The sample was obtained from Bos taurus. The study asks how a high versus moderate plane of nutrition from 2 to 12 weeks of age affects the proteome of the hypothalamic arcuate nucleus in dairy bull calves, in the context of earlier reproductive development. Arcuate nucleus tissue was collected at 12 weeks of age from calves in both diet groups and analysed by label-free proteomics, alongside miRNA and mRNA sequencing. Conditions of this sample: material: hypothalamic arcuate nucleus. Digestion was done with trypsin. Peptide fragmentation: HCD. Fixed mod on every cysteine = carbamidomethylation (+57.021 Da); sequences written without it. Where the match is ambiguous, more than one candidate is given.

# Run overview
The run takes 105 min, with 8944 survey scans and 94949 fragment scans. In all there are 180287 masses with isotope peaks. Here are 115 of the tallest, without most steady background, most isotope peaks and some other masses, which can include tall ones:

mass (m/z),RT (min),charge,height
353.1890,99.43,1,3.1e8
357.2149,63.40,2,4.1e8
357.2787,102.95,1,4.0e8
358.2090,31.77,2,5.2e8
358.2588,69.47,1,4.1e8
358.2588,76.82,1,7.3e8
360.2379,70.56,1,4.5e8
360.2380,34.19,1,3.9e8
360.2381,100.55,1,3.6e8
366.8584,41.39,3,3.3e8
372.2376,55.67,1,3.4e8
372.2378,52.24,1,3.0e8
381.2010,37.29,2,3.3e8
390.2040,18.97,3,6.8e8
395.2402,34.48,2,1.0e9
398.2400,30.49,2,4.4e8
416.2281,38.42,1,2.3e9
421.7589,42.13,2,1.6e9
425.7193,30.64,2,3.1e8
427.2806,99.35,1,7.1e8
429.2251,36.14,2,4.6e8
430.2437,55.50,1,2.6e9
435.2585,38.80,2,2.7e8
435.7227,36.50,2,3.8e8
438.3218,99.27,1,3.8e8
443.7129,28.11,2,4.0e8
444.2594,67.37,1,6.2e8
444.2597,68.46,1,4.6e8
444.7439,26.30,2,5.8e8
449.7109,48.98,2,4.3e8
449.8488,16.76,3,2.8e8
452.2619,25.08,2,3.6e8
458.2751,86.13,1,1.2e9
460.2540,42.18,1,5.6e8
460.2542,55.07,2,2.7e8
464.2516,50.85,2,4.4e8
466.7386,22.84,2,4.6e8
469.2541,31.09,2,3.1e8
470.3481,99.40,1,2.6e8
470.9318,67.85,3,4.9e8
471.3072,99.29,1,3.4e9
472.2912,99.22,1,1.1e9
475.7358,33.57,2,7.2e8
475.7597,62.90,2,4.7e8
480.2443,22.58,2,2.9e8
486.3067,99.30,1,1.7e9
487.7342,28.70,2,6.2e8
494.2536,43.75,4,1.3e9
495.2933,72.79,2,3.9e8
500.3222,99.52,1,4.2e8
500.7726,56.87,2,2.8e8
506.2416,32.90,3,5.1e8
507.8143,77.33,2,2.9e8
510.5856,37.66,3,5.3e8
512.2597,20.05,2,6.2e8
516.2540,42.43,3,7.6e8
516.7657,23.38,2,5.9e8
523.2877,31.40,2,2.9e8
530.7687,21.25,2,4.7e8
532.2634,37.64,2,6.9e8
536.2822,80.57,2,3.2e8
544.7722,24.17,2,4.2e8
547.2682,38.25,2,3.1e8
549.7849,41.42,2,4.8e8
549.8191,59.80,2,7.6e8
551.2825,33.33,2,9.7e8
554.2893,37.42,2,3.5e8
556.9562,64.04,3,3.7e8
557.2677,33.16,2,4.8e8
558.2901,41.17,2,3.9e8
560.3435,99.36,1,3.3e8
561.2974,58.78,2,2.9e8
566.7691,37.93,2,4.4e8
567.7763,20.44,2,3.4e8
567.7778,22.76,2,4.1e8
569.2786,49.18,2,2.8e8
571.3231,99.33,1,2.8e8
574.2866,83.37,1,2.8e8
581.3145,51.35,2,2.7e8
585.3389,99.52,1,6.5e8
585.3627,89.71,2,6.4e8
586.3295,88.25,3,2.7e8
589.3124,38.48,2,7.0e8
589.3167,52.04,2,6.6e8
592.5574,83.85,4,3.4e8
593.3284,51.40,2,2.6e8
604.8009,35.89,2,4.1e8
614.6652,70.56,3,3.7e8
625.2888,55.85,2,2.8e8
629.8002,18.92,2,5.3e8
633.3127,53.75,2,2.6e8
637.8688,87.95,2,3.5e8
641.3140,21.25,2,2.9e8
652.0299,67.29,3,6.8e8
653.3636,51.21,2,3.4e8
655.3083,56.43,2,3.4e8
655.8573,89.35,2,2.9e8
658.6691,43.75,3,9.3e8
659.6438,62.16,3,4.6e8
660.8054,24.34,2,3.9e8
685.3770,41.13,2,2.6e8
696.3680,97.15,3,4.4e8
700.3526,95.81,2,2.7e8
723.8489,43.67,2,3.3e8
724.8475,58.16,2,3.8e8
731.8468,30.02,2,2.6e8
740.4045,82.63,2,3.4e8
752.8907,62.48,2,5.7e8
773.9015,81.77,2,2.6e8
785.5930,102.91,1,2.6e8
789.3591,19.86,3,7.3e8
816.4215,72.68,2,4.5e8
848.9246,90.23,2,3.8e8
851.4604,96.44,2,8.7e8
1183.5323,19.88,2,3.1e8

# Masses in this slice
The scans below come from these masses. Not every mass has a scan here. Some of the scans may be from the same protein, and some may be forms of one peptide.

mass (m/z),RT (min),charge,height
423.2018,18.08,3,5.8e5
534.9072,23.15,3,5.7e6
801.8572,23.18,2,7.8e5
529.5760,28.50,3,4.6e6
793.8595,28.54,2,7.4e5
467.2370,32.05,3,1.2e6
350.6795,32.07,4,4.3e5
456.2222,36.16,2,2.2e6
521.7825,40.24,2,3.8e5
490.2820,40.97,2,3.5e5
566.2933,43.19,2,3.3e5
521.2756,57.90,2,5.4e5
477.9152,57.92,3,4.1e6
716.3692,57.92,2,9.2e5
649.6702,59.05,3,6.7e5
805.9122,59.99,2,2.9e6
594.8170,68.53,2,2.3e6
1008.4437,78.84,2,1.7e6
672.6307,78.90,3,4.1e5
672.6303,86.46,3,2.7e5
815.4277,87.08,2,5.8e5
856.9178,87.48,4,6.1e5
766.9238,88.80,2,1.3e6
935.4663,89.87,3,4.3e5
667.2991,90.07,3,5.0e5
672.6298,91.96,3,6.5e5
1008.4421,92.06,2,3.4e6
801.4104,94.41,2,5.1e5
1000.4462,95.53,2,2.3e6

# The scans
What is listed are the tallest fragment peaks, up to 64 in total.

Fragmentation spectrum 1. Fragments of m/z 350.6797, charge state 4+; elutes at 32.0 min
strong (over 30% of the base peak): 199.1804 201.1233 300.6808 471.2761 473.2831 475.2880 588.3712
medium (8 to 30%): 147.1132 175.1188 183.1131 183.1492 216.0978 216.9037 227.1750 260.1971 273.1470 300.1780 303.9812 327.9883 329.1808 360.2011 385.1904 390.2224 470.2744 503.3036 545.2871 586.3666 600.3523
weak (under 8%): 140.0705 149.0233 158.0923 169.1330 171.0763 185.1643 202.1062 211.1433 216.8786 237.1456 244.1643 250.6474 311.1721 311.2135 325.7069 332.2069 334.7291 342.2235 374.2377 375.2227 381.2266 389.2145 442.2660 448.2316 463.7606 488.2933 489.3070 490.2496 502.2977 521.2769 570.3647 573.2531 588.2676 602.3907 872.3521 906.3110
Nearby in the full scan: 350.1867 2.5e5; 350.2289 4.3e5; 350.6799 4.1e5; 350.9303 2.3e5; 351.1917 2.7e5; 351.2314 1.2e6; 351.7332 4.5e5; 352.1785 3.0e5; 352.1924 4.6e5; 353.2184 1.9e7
Annotated peaks: y1 = 147.1132; y2 = 244.1643; y5 2+ = 325.7069; y6-H2O 2+ = 381.2266; y6 2+ = 390.2224; y7 2+ = 463.7606; y8 2+ = 521.2769
Assignment: EQTDFEHRIPK
Conf.: 0.90
Alternatives: none
From: ATP-dependent 6-phosphofructokinase, muscle type (PFKM, Q0IIG5)

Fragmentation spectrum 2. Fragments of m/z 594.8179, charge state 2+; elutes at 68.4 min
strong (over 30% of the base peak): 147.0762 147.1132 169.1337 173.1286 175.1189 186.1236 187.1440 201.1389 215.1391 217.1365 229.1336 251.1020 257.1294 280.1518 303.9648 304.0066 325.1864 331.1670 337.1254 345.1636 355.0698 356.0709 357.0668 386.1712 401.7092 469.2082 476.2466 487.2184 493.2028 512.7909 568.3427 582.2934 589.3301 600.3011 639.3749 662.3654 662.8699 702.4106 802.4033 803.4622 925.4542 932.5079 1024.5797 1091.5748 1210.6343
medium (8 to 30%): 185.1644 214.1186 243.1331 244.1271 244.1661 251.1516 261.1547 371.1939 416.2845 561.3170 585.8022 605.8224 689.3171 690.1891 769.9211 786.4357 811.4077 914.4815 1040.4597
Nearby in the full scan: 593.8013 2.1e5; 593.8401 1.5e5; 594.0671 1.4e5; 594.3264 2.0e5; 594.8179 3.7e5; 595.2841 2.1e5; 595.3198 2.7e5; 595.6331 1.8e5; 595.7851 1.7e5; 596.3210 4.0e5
Annotated peaks: y1 = 147.1132; a2 = 229.1336; y2-NH3 = 244.1271; b2 = 257.1294; y2 = 261.1547; int(QEI) = 371.1939; b3 = 386.1712; y4 = 476.2466; b5-H2O = 582.2934; precursor-H2O 2+ = 585.8022; y5 = 589.3301; b5 = 600.3011; y7-NH3 = 786.4357; y7 = 803.4622; y8-H2O = 914.4815; y8 = 932.5079
Assignment: QQEITLNTNK
Conf.: 0.90
Alternatives: none
From: Nesprin-2 (SYNE2, F1MF78)

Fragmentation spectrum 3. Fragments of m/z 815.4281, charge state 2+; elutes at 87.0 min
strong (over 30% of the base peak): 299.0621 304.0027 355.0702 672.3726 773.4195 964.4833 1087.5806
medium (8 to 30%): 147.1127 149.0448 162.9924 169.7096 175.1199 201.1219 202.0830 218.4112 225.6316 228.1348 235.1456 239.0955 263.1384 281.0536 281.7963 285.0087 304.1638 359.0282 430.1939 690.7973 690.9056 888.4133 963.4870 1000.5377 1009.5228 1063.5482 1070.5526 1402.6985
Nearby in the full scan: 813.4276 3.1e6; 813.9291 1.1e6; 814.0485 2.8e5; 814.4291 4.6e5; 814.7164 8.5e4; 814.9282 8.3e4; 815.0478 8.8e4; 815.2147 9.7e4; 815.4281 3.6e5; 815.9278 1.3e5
Annotated peaks: y1 = 147.1127; b2 = 228.1348; b4 = 430.1939; y5 = 672.3726; y6 = 773.4195; y8 = 1000.5377; y9-NH3 = 1070.5526; y9 = 1087.5806
Assignment: LNSDISNITPWLEK
Conf.: 0.99
Alternatives: none
From: Nesprin-2 (SYNE2, F1MF78)

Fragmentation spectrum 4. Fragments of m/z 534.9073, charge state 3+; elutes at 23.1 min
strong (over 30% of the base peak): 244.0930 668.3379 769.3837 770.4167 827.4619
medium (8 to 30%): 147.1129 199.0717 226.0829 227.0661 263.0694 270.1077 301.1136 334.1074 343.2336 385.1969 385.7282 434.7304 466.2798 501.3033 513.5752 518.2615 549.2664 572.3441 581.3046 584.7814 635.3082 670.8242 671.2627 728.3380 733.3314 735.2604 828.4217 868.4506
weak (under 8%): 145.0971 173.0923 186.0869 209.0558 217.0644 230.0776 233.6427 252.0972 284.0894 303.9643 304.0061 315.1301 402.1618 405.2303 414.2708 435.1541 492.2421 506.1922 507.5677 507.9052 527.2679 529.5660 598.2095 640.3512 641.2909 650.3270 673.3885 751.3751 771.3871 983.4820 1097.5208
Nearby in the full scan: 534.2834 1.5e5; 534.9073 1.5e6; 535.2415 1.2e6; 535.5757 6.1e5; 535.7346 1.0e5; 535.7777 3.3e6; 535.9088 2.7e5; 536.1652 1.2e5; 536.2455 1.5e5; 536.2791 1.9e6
Annotated peaks: int(AT-CO) = 145.0971; y1 = 147.1129; int(AT) = 173.0923; int(AN) = 186.0869; b2-CH4SO = 199.0717; int(ND) = 230.0776; y3 2+ = 233.6427; b2 = 263.0694; b3-CH4SO = 270.1077; int(AND) = 301.1136; b3 = 334.1074; y6 2+ = 385.1969; int(TAND) = 402.1618; y7 2+ = 434.7304; b4 = 435.1541; y3 = 466.2798; y8 2+ = 492.2421; b5 = 506.1922; precursor-CH4SO 3+ = 513.5752; y9 2+ = 549.2664; y4 = 581.3046; y10 2+ = 584.7814; y11 2+ = 635.3082; y5-H2O = 650.3270; y5 = 668.3379; y12 2+ = 670.8242; b7-CH4SO = 671.2627; y13 2+ = 728.3380; b7 = 735.2604; y6-H2O = 751.3751; y6 = 769.3837; y7 = 868.4506; y8 = 983.4820; y9 = 1097.5208
Assignment: M(ox)DATANDVTSDRYK
Conf.: 0.99
Alternatives: none
From: Protein disulfide-isomerase A4 (PDIA4, Q29RV1)

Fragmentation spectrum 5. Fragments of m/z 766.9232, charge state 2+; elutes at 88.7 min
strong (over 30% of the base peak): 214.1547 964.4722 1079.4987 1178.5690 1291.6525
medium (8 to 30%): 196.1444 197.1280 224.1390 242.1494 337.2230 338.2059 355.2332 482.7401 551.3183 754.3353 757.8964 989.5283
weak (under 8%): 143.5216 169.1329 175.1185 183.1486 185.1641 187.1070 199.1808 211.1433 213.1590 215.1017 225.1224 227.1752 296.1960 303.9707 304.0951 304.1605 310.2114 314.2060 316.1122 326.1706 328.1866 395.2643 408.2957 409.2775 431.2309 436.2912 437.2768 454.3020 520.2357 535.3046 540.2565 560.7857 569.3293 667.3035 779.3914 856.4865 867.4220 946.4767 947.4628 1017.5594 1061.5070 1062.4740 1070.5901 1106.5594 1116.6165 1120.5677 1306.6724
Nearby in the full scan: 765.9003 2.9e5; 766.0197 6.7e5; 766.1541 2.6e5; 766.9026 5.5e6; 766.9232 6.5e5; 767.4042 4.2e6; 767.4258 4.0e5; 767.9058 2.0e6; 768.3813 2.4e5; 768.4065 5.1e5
Annotated peaks: a2 = 199.1808; b2 = 227.1752; b3-H2O = 296.1960; b3 = 314.2060; b4-H2O = 395.2643; y10 2+ = 560.7857; y7 = 779.3914; y9 = 989.5283; y10 = 1120.5677; y12 = 1306.6724
Assignment: LLSVMPIPEGYSVK
Conf.: 0.90
Alternatives: none
From: Adipose-secreted signaling protein (ADISSP, Q2KIM1)

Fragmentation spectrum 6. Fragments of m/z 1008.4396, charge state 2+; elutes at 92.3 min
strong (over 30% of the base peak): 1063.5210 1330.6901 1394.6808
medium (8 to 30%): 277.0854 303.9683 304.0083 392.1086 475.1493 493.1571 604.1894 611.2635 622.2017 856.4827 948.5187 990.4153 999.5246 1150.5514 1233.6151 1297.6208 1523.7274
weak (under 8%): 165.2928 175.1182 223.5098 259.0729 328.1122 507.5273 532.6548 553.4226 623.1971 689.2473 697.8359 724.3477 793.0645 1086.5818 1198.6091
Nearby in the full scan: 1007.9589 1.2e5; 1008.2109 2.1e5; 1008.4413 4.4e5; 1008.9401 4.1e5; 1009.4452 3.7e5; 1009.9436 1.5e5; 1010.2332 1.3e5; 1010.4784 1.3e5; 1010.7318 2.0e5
Annotated peaks: y1 = 175.1182; b2-H2O = 259.0729; b2 = 277.0854; b3-CH4SO = 328.1122; b3 = 392.1086; b4-H2O = 475.1493; b4 = 493.1571; b5-H2O = 604.1894; y5 = 611.2635; b5 = 622.2017; y12 2+ = 697.8359; y6 = 724.3477; y9-CH4SO = 999.5246; y9 = 1063.5210; y10 = 1150.5514; y11 = 1297.6208; y12 = 1394.6808; y13 = 1523.7274
Assignment: M(ox)EDTEPFSPELLSAM(ox)MR
Conf.: 0.50
Alternatives: M(ox)EDTEPFSPELLSAMM(ox)R, probability 0.45
From: Guanine nucleotide-binding protein G(o) subunit alpha (GNAO1, P08239)

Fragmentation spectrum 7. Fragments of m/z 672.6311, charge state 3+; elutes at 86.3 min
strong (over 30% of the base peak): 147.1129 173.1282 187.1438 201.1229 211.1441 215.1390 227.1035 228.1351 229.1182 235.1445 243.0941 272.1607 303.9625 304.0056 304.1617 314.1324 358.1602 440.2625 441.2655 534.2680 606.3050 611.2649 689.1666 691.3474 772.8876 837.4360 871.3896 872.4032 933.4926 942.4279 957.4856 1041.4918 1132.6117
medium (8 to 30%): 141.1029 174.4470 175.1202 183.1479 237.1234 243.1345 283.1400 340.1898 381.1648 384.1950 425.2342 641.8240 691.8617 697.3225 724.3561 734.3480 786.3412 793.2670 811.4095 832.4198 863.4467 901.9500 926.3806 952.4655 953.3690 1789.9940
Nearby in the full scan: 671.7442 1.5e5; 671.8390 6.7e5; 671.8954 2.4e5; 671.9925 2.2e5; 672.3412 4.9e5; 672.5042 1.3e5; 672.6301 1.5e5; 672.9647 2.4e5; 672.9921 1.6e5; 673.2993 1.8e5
Annotated peaks: y1 = 175.1202; y3 2+ = 227.1035; y5 = 611.2649; y6 = 724.3561; y7 = 837.4360; b8 = 953.3690
Assignment: M(ox)EDTEPFSPELLSAM(ox)MR
Conf.: 0.50
Alternatives: M(ox)EDTEPFSPELLSAMM(ox)R, probability 0.40
From: Guanine nucleotide-binding protein G(o) subunit alpha (GNAO1, P08239)

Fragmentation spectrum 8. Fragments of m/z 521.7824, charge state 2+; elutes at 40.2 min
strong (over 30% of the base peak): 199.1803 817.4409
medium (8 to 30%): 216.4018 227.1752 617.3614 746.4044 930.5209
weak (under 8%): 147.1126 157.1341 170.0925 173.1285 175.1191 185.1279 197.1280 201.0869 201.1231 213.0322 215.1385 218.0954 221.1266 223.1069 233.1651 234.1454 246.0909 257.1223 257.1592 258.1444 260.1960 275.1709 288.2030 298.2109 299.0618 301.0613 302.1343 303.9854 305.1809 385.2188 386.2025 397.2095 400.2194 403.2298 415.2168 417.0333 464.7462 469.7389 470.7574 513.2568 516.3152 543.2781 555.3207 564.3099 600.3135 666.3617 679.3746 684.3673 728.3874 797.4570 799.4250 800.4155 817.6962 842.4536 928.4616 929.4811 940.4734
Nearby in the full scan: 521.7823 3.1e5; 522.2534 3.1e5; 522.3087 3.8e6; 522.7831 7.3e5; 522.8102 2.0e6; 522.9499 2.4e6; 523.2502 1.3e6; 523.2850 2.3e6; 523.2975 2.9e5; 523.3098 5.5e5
Annotated peaks: y1 = 147.1126; a2 = 173.1285; b2 = 201.1231; y2 = 260.1960; y4 = 516.3152; y5 = 679.3746; y6 = 842.4536; y7 = 929.4811
Assignment: ISYYQQIK
Conf.: 0.90
Alternatives: none
From: Nesprin-2 (SYNE2, F1MF78)

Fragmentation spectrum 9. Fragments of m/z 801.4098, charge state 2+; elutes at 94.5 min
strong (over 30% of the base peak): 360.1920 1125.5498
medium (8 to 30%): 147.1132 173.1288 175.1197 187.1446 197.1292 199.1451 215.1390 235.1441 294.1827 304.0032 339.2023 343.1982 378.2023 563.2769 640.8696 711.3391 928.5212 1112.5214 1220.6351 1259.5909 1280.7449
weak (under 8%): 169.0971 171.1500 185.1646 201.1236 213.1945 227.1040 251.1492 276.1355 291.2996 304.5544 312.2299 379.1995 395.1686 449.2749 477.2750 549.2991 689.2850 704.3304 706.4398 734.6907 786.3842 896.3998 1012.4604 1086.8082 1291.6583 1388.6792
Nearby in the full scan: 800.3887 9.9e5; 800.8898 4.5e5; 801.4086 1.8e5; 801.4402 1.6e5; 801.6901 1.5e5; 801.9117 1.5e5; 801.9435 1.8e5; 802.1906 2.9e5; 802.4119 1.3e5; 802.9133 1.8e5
Annotated peaks: y1 = 147.1132; int(PA) = 169.0971; a2 = 187.1446; b2-H2O = 197.1292; b2 = 215.1390; y2 = 294.1827; b3-H2O = 360.1920; b3 = 378.2023; a4 = 449.2749; b4 = 477.2750; y9 2+ = 563.2769; y9 = 1125.5498
Assignment: ITYVPAEYLEEFK
Conf.: 0.80
Alternatives: none
From: Multiple PDZ domain protein (MPDZ, A0A3Q1LKW6), if the peptide is right

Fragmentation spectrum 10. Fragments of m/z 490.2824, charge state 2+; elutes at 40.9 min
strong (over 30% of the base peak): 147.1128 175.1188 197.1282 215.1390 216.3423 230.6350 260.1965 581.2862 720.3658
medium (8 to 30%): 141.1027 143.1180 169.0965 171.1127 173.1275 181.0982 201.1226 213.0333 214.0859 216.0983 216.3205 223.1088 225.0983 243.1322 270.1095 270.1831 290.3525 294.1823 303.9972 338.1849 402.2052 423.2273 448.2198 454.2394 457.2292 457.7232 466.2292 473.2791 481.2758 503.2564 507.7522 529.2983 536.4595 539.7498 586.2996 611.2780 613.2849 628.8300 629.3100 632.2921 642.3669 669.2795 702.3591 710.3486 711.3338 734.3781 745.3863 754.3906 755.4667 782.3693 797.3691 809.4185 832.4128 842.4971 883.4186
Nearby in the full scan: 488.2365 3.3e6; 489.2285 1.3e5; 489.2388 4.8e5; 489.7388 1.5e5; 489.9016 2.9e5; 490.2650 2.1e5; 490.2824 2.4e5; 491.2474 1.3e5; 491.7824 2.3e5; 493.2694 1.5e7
Annotated peaks: y1 = 147.1128; b2 = 225.0983; y2 = 260.1965; b3 = 338.1849; precursor-H2O 2+ = 481.2758; y5 = 529.2983; b7-H2O = 702.3591; b7 = 720.3658; y7 = 755.4667; y8 = 842.4971
Assignment: HSLIGPDIK
Conf.: 0.99
Alternatives: none
From: Multiple PDZ domain protein (MPDZ, A0A3Q1LKW6)

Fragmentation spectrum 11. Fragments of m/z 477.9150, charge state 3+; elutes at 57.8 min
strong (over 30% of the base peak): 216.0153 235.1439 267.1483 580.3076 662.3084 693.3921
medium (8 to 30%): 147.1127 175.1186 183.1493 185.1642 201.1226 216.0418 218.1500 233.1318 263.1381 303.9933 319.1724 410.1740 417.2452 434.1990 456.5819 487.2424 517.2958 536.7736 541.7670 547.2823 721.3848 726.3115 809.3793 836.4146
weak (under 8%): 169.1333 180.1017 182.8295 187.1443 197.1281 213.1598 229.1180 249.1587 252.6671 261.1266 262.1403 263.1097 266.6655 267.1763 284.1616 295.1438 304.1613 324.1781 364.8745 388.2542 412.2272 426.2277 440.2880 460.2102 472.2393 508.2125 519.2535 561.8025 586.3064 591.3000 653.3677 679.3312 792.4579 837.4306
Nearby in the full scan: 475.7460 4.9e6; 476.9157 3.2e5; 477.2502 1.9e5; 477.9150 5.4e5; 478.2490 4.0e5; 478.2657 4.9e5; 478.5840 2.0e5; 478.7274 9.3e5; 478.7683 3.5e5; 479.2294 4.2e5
Annotated peaks: y1 = 147.1127; b2-CH4SO = 197.1281; y2-NH3 = 201.1226; y2 = 218.1500; a2 = 233.1318; b2 = 261.1266; y4 = 388.2542; precursor-CH4SO 3+ = 456.5819; precursor-NH3 3+ = 472.2393; y9 2+ = 487.2424; y5 = 517.2958; y10 2+ = 536.7736; y11 2+ = 586.3064; y7 = 721.3848; y8 = 836.4146
Assignment: M(ox)LVVHDGFEGLAK
Conf.: 0.99
Alternatives: none
From: ATP-dependent 6-phosphofructokinase, muscle type (PFKM, Q0IIG5)
Probable second peptide in the scan: FFDIDSGR (2+, m/z 478.73): y1 = 175.1186; b2 = 295.1438; y3 = 319.1724; y4 = 434.1990; y5 = 547.2823; y6 = 662.3084; y7 = 809.3793

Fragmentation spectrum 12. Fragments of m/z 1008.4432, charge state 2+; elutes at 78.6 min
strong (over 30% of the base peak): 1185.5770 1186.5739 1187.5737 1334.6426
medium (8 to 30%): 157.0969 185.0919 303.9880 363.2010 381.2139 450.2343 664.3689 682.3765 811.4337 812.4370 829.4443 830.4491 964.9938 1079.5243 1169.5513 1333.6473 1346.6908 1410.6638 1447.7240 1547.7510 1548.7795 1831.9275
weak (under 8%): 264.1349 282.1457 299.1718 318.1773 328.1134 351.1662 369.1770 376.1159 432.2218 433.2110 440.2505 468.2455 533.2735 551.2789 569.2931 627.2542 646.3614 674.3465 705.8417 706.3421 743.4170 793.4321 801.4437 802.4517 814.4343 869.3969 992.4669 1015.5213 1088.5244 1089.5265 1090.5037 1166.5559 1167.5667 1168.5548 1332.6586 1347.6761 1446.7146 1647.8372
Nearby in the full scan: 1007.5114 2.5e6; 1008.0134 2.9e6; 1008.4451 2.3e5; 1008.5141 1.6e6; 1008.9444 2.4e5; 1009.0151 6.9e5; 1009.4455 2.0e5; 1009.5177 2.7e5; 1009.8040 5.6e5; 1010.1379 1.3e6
Annotated peaks: b3 = 376.1159; y5 = 627.2542; y12 2+ = 705.8417; y12 2+ isotope = 706.3421; y15-H2O 2+ = 869.3969; y9-CH4SO = 1015.5213; y9 = 1079.5243; y10 = 1166.5559; y10 isotope = 1167.5667; y12 = 1410.6638
Assignment: MEDTEPFSPELLSAM(ox)M(ox)R
Conf.: 0.90
Alternatives: none
From: Guanine nucleotide-binding protein G(o) subunit alpha (GNAO1, P08239)
Probable second peptide in the scan: SPPSVTLFPPSTEELNGNK (2+, m/z 1007.51): b2 = 185.0919; b3 = 282.1457; y3 = 318.1773; b4 = 369.1770; y4 = 432.2218; b5 = 468.2455; b6 = 569.2931; y6 = 674.3465; b7 = 682.3765; b8 = 829.4443; y10 = 1088.5244; y11 = 1185.5770

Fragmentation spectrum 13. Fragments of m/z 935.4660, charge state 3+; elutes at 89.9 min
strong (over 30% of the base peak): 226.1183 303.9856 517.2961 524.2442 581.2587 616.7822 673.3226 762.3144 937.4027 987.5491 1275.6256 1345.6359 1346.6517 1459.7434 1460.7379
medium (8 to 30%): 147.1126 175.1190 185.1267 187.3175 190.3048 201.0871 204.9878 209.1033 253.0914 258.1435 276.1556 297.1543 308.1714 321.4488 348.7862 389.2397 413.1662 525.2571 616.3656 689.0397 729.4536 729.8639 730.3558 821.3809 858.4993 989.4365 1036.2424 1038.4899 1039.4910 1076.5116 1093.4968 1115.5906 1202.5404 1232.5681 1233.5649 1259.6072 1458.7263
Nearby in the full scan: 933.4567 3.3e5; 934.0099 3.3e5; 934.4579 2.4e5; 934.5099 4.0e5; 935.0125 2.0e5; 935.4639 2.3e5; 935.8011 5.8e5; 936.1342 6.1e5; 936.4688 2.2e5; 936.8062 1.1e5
Annotated peaks: y1 = 147.1126; int(AL) = 185.1267; int(EA) = 201.0871; b2 = 209.1033; int(PQ) = 226.1183; y2-H2O = 258.1435; y2 = 276.1556; int(PQA) = 297.1543; b3 = 308.1714; y3 = 389.2397; int(DPEA) = 413.1662; y4 = 517.2961; b5 = 524.2442; b11 2+ = 581.2587; y5 = 616.3656; b12 2+ = 616.7822; b13 2+ = 673.3226; y6 = 729.4536; b14 2+ = 729.8639; b8 = 821.3809; y7 = 858.4993; y8 = 987.5491; y9 = 1115.5906; b12 = 1232.5681; b12 isotope = 1233.5649; y10 = 1275.6256; b13 = 1345.6359; y11 = 1346.6517; b14 = 1458.7263; y12 = 1459.7434; y12 isotope = 1460.7379
Assignment: AHVTDPEADPQALLACQEELVQLEK
Conf.: 0.99
Alternatives: none
From: Nesprin-2 (SYNE2, F1MF78)

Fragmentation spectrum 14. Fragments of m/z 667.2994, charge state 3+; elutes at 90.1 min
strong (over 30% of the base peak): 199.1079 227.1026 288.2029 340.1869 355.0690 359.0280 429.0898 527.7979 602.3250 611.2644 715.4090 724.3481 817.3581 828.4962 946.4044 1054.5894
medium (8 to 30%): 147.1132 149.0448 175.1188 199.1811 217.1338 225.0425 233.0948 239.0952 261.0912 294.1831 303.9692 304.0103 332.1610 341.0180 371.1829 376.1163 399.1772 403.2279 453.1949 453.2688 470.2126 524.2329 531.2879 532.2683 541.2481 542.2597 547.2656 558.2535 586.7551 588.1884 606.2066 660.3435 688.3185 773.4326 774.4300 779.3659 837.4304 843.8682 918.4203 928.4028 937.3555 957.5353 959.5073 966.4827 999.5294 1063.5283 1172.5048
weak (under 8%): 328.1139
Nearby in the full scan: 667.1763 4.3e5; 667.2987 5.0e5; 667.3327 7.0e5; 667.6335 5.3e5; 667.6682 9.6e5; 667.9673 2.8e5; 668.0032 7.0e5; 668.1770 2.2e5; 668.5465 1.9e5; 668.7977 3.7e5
Annotated peaks: y1 = 175.1188; y3 2+ = 227.1026; a2 = 233.0948; b2 = 261.0912; int(PFS) = 332.1610; int(PEL) = 340.1869; b3 = 376.1163; y3 = 453.1949; int(PELL) = 453.2688; y4 = 524.2329; y9 2+ = 532.2683; y14 3+ = 542.2597; y5-CH4SO = 547.2656; int(PFSPE) = 558.2535; b5 = 606.2066; y5 = 611.2644; y6 = 724.3481; y7-CH4SO = 773.4326; y7 = 837.4304; b8 = 937.3555; y8 = 966.4827; y9-CH4SO = 999.5294; y9 = 1063.5283
Assignment: MEDTEPFSPELLSAM(ox)MR
Conf.: 0.50
Alternatives: MEDTEPFSPELLSAMM(ox)R, probability 0.50
From: Guanine nucleotide-binding protein G(o) subunit alpha (GNAO1, P08239)

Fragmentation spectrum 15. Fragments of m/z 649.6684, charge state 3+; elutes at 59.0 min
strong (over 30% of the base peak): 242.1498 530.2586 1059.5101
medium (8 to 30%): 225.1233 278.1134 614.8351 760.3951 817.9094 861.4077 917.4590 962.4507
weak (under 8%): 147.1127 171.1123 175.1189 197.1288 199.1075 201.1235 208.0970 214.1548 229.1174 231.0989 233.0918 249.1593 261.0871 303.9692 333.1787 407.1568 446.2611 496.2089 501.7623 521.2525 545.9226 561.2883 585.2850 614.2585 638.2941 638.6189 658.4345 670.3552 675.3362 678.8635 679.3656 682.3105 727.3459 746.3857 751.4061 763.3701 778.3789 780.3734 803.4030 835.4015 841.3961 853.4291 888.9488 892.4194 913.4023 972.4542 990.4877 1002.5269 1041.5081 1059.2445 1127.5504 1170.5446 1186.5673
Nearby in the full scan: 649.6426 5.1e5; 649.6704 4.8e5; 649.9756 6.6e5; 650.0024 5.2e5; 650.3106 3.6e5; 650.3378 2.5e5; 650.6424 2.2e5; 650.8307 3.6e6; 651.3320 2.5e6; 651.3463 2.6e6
Annotated peaks: b2 = 171.1123; y1 = 175.1189; a3 = 214.1548; b3 = 242.1498; int(DYQ) = 407.1568; y10 2+ = 614.8351; y5 = 658.4345; y11-NH3 2+ = 670.3552; y11 2+ = 678.8635; y11 2+ isotope = 679.3656; y12 2+ = 760.3951; y13 2+ = 817.9094; y14 2+ = 853.4291; y15 2+ = 888.9488; y16 2+ = 917.4590
Assignment: IGAADYQPTEQDILRTR
Conf.: 0.99
Alternatives: none
From: Guanine nucleotide-binding protein G(o) subunit alpha (GNAO1, P08239)

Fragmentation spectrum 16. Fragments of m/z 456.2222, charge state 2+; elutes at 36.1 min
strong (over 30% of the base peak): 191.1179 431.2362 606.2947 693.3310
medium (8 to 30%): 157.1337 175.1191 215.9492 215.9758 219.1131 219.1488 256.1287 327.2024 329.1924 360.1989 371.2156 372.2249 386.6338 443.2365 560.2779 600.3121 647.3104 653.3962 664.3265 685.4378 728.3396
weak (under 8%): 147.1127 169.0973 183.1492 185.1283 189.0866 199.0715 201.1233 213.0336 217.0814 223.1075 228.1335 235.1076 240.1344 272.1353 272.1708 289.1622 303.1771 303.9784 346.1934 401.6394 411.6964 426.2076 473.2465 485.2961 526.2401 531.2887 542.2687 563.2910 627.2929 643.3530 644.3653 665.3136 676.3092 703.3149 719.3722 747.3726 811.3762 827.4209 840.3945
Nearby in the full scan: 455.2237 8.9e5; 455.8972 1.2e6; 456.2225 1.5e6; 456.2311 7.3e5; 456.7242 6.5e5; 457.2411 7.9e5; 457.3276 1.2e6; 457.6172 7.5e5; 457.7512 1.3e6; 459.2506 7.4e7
Annotated peaks: y1 = 175.1191; a2 = 191.1179; b2 = 219.1131; int(FS) = 235.1076; y2 = 272.1708; y3 = 329.1924; y7-H2O 2+ = 411.6964; y4-NH3 = 426.2076; y4 = 443.2365; y5 = 606.2947; y6-NH3 = 676.3092; y6 = 693.3310; y7 = 840.3945
Assignment: AFSYNGPR
Conf.: 0.99
Alternatives: none
From: Protein disulfide-isomerase A4 (PDIA4, Q29RV1)

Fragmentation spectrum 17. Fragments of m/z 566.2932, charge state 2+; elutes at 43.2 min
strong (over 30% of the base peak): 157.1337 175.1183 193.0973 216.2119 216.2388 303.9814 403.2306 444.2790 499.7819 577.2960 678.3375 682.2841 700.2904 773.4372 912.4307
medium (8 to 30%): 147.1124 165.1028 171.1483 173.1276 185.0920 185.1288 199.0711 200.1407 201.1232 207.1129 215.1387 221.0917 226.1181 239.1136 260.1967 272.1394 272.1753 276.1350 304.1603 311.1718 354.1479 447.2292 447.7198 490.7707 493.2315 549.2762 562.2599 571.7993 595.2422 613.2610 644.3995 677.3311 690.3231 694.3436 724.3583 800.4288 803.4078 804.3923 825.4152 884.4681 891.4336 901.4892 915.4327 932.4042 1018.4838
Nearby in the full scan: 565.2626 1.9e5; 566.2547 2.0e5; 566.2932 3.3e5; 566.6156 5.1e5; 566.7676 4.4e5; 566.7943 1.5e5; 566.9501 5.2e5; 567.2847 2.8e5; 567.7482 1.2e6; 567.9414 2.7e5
Annotated peaks: y1 = 147.1124; a2 = 173.1276; b2 = 201.1232; b3-H2O = 311.1718; y3 = 447.2292; y4 = 562.2599; y5 = 690.3231; y6 = 803.4078; y8 = 1018.4838
Assignment: ISQLQDNWK
Conf.: 0.90
Alternatives: none
From: Nesprin-2 (SYNE2, F1MF78)

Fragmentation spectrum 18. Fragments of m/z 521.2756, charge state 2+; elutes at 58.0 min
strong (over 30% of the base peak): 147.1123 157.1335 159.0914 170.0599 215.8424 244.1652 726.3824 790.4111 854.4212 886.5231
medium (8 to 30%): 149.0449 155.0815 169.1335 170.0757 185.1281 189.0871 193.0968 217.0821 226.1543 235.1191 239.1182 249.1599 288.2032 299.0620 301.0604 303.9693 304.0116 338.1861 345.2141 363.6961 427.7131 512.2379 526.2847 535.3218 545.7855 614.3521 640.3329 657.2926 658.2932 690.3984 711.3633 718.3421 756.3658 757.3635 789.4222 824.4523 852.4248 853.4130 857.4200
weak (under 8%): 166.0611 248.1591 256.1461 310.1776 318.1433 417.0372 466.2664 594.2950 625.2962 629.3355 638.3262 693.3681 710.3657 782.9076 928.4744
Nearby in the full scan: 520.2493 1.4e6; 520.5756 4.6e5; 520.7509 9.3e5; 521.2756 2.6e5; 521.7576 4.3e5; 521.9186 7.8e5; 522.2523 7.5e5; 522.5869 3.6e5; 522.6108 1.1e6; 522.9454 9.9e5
Annotated peaks: y1 = 147.1123; a2 = 157.1335; b2 = 185.1281; y2 = 310.1776; y6 2+ = 363.6961; y4 = 466.2664; y5 = 629.3355; y6 = 726.3824; y7 = 857.4200
Assignment: AIMPYGVYK
Conf.: 0.99
Alternatives: none
From: Arginyl-tRNA--protein transferase 1 (ATE1, A0AAA9SIF0)

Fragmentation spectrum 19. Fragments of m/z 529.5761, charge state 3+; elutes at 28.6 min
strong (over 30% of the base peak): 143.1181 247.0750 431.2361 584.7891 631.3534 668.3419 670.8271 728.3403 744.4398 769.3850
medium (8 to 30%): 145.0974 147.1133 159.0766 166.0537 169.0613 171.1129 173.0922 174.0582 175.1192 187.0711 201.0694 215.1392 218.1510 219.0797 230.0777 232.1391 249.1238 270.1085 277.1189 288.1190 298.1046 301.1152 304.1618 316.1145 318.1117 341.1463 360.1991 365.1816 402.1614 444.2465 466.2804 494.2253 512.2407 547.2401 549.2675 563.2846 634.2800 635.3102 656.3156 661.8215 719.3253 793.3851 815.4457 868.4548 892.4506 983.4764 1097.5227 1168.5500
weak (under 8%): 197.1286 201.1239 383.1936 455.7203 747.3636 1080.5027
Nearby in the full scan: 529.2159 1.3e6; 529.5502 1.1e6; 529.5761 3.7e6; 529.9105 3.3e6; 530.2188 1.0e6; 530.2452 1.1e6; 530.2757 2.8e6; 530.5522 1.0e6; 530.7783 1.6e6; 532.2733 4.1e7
Relative to scan 4, this peptide measures about 15.99 Da lighter. The peaks in common include scan 4's y7, y8, y9, y9 2+, y10 2+, y11 2+, y12 2+ and y13 2+. Moved by the same mass: that scan's b2 to 247.0750, b3 to 318.1117.
Annotated peaks: y1 = 147.1133; a2 = 219.0797; b2 = 247.0750; int(DAT-H2O) = 270.1085; int(DAT) = 288.1190; int(AND) = 301.1152; b3 = 318.1117; int(TAND) = 402.1614; y3 = 466.2804; y9 2+ = 549.2675; y10 2+ = 584.7891; y11 2+ = 635.3102; y12-H2O 2+ = 661.8215; y5 = 668.3419; y12 2+ = 670.8271; y13-H2O 2+ = 719.3253; y13 2+ = 728.3403; y6 = 769.3850; y7 = 868.4548; y8 = 983.4764; y9-NH3 = 1080.5027; y9 = 1097.5227; y10 = 1168.5500
Assignment: MDATANDVTSDRYK
Conf.: 0.99
Alternatives: none
From: Protein disulfide-isomerase A4 (PDIA4, Q29RV1)

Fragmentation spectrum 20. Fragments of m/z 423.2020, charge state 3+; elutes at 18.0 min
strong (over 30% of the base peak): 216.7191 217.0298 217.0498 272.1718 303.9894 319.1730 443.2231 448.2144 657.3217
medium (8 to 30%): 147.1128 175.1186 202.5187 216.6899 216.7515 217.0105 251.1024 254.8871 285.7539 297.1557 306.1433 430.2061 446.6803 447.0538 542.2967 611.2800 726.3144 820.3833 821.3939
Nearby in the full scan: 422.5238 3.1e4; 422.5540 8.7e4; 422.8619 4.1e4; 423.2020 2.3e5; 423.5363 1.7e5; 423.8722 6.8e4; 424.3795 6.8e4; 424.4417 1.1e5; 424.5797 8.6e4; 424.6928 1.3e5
Annotated peaks: y1 = 175.1186; b3-NH3 = 297.1557; y5 2+ = 306.1433; y3 = 319.1730; y4-H2O = 430.2061; b4 = 443.2231; y4 = 448.2144; b5 = 542.2967; y5 = 611.2800; b6 = 657.3217; y6 = 726.3144; b7 = 820.3833; b7 isotope = 821.3939
Assignment: KGQEVDYEGSR
Conf.: 0.99
Alternatives: none
From: Protein disulfide-isomerase A4 (PDIA4, Q29RV1)

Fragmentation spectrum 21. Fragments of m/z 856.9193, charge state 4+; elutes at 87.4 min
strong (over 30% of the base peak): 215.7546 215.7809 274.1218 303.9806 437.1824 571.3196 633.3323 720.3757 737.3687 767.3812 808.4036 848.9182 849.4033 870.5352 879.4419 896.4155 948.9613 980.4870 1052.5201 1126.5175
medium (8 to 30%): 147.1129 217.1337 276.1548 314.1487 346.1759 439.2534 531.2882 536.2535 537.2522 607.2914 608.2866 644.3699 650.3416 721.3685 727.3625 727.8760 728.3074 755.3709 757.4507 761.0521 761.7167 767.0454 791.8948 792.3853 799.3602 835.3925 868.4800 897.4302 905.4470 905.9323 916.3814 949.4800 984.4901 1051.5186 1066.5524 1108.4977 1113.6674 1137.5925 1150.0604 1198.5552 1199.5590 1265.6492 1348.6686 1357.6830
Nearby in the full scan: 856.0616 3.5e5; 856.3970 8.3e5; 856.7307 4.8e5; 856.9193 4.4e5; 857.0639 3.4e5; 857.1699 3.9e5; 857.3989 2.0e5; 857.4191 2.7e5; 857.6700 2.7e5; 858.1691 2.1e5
Annotated peaks: y12 2+ = 633.3323; y14 2+ = 727.3625; y22 3+ = 767.0454; y22 3+ isotope = 767.3812; y15 2+ = 791.8948; b14-H2O 2+ = 799.3602; y16 2+ = 848.9182; y8-H2O = 879.4419; y17 2+ = 905.4470; b7 = 916.3814; y18 2+ = 948.9613; y19 2+ = 984.4901; b9-H2O = 1108.4977; b9 = 1126.5175; y22 2+ = 1150.0604; b22-NH3 2+ = 1199.5590; y12 = 1265.6492; y13-H2O = 1348.6686
Assignment: EM(ox)LPHYEPIPFSASLNESTPTGITDHIAQGR
Conf.: 0.90
Alternatives: none
From: a variant or close relative of OCIA domain-containing protein 1 (Ociad1, Q5E948)

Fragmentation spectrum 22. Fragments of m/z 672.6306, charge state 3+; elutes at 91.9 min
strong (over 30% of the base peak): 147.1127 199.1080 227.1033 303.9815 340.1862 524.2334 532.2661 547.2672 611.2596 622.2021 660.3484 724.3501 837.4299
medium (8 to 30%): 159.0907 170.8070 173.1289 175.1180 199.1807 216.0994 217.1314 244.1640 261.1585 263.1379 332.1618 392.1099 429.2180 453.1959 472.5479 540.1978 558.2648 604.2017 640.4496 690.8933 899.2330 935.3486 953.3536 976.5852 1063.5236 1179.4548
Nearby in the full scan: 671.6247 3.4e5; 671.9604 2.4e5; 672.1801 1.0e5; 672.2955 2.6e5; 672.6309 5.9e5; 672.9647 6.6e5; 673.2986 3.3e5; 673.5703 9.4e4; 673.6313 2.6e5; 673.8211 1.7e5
Annotated peaks: y1 = 175.1180; y3 2+ = 227.1033; int(PFS) = 332.1618; int(PEL) = 340.1862; b3 = 392.1099; y3 = 453.1959; y4 = 524.2334; y9 2+ = 532.2661; y5-CH4SO = 547.2672; b5-H2O = 604.2017; y5 = 611.2596; b5 = 622.2021; y6-CH4SO = 660.3484; y6 = 724.3501; y7 = 837.4299; b8-H2O = 935.3486; b8 = 953.3536; y9 = 1063.5236; b10 = 1179.4548
Assignment: M(ox)EDTEPFSPELLSAMM(ox)R
Conf.: 0.60
Alternatives: M(ox)EDTEPFSPELLSAM(ox)MR, probability 0.35
From: Guanine nucleotide-binding protein G(o) subunit alpha (GNAO1, P08239)

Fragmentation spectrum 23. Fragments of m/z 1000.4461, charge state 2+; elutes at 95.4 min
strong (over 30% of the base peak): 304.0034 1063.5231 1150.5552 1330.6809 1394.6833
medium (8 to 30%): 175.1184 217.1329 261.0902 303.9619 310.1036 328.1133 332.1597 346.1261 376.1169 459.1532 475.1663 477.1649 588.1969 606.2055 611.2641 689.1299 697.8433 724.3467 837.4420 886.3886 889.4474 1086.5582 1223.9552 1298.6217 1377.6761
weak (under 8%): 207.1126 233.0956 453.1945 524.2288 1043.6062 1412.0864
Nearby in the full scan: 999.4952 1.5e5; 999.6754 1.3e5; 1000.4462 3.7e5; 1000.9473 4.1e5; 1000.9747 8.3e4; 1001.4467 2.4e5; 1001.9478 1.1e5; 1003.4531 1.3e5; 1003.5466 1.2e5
Against scan 12, the neutral mass is about 15.99 Da lighter. Recurring here: that scan's b3. Shifted by that mass, divided by the ion's charge: scan 12's y5 to 611.2641, y9 to 1063.5231, y10 to 1150.5552, y12 to 1394.6833, y12 2+ to 697.8433.
Annotated peaks: y1 = 175.1184; a2 = 233.0956; b2 = 261.0902; int(EDT-H2O) = 328.1133; int(PFS) = 332.1597; int(EDT) = 346.1261; b3 = 376.1169; y3 = 453.1945; b4-H2O = 459.1532; int(EDTE) = 475.1663; b4 = 477.1649; y4 = 524.2288; b5-H2O = 588.1969; b5 = 606.2055; y5 = 611.2641; y12 2+ = 697.8433; y6 = 724.3467; y9 = 1063.5231; y10-CH4SO = 1086.5582; y10 = 1150.5552; y12-CH4SO = 1330.6809; y12 = 1394.6833
Assignment: MEDTEPFSPELLSAMM(ox)R
Conf.: 0.55
Alternatives: MEDTEPFSPELLSAM(ox)MR, probability 0.40
From: Guanine nucleotide-binding protein G(o) subunit alpha (GNAO1, P08239)

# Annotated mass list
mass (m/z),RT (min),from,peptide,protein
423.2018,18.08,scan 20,KGQEVDYEGSR,PDIA4
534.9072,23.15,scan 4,M(ox)DATANDVTSDRYK,PDIA4
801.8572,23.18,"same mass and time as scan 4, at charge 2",M(ox)DATANDVTSDRYK,PDIA4
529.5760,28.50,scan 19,MDATANDVTSDRYK,PDIA4
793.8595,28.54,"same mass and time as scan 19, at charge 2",MDATANDVTSDRYK,PDIA4
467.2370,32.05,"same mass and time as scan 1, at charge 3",EQTDFEHRIPK,PFKM
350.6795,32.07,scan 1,EQTDFEHRIPK,PFKM
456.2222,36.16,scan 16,AFSYNGPR,PDIA4
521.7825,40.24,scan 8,ISYYQQIK,SYNE2
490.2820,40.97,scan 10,HSLIGPDIK,MPDZ
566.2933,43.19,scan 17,ISQLQDNWK,SYNE2
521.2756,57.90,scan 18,AIMPYGVYK,ATE1
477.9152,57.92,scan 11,M(ox)LVVHDGFEGLAK,PFKM
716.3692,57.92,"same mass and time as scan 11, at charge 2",M(ox)LVVHDGFEGLAK,PFKM
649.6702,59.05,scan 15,IGAADYQPTEQDILRTR,GNAO1
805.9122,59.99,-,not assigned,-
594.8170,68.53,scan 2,QQEITLNTNK,SYNE2
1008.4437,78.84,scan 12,MEDTEPFSPELLSAM(ox)M(ox)R,GNAO1
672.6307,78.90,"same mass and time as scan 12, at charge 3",MEDTEPFSPELLSAM(ox)M(ox)R,GNAO1
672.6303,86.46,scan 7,M(ox)EDTEPFSPELLSAM(ox)MR (site uncertain),GNAO1
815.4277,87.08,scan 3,LNSDISNITPWLEK,SYNE2
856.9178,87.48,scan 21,EM(ox)LPHYEPIPFSASLNESTPTGITDHIAQGR,a variant or close relative of Ociad1
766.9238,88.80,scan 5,LLSVMPIPEGYSVK,ADISSP
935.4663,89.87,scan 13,AHVTDPEADPQALLACQEELVQLEK,SYNE2
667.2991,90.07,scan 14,MEDTEPFSPELLSAM(ox)MR (site uncertain),GNAO1
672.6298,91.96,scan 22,M(ox)EDTEPFSPELLSAMM(ox)R (site uncertain),GNAO1
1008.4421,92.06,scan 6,M(ox)EDTEPFSPELLSAM(ox)MR (site uncertain),GNAO1
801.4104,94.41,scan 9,ITYVPAEYLEEFK (uncertain),"MPDZ, if the peptide is right"
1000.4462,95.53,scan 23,MEDTEPFSPELLSAMM(ox)R (site uncertain),GNAO1

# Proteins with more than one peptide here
- Scans 1 and 11: 2 peptides of ATP-dependent 6-phosphofructokinase, muscle type (PFKM, Q0IIG5). These scans cover residues 432-444 and 727-737 of its 779 residues.
- Scans 2, 3, 8, 13 and 17: 5 peptides of Nesprin-2 (SYNE2, F1MF78). These scans cover residues 4883-4890, 5790-5798, 6296-6305, 6587-6600 and 6718-6742 of its 6920 residues.
- Scans 4, 16, 19 and 20: 3 peptides of Protein disulfide-isomerase A4 (PDIA4, Q29RV1). These scans cover residues 144-154, 262-269 and 581-594 of its 643 residues.
- Scans 6, 7, 12, 14, 15, 22 and 23: 2 peptides of Guanine nucleotide-binding protein G(o) subunit alpha (GNAO1, P08239). These scans cover residues 114-130 and 163-179 of its 354 residues.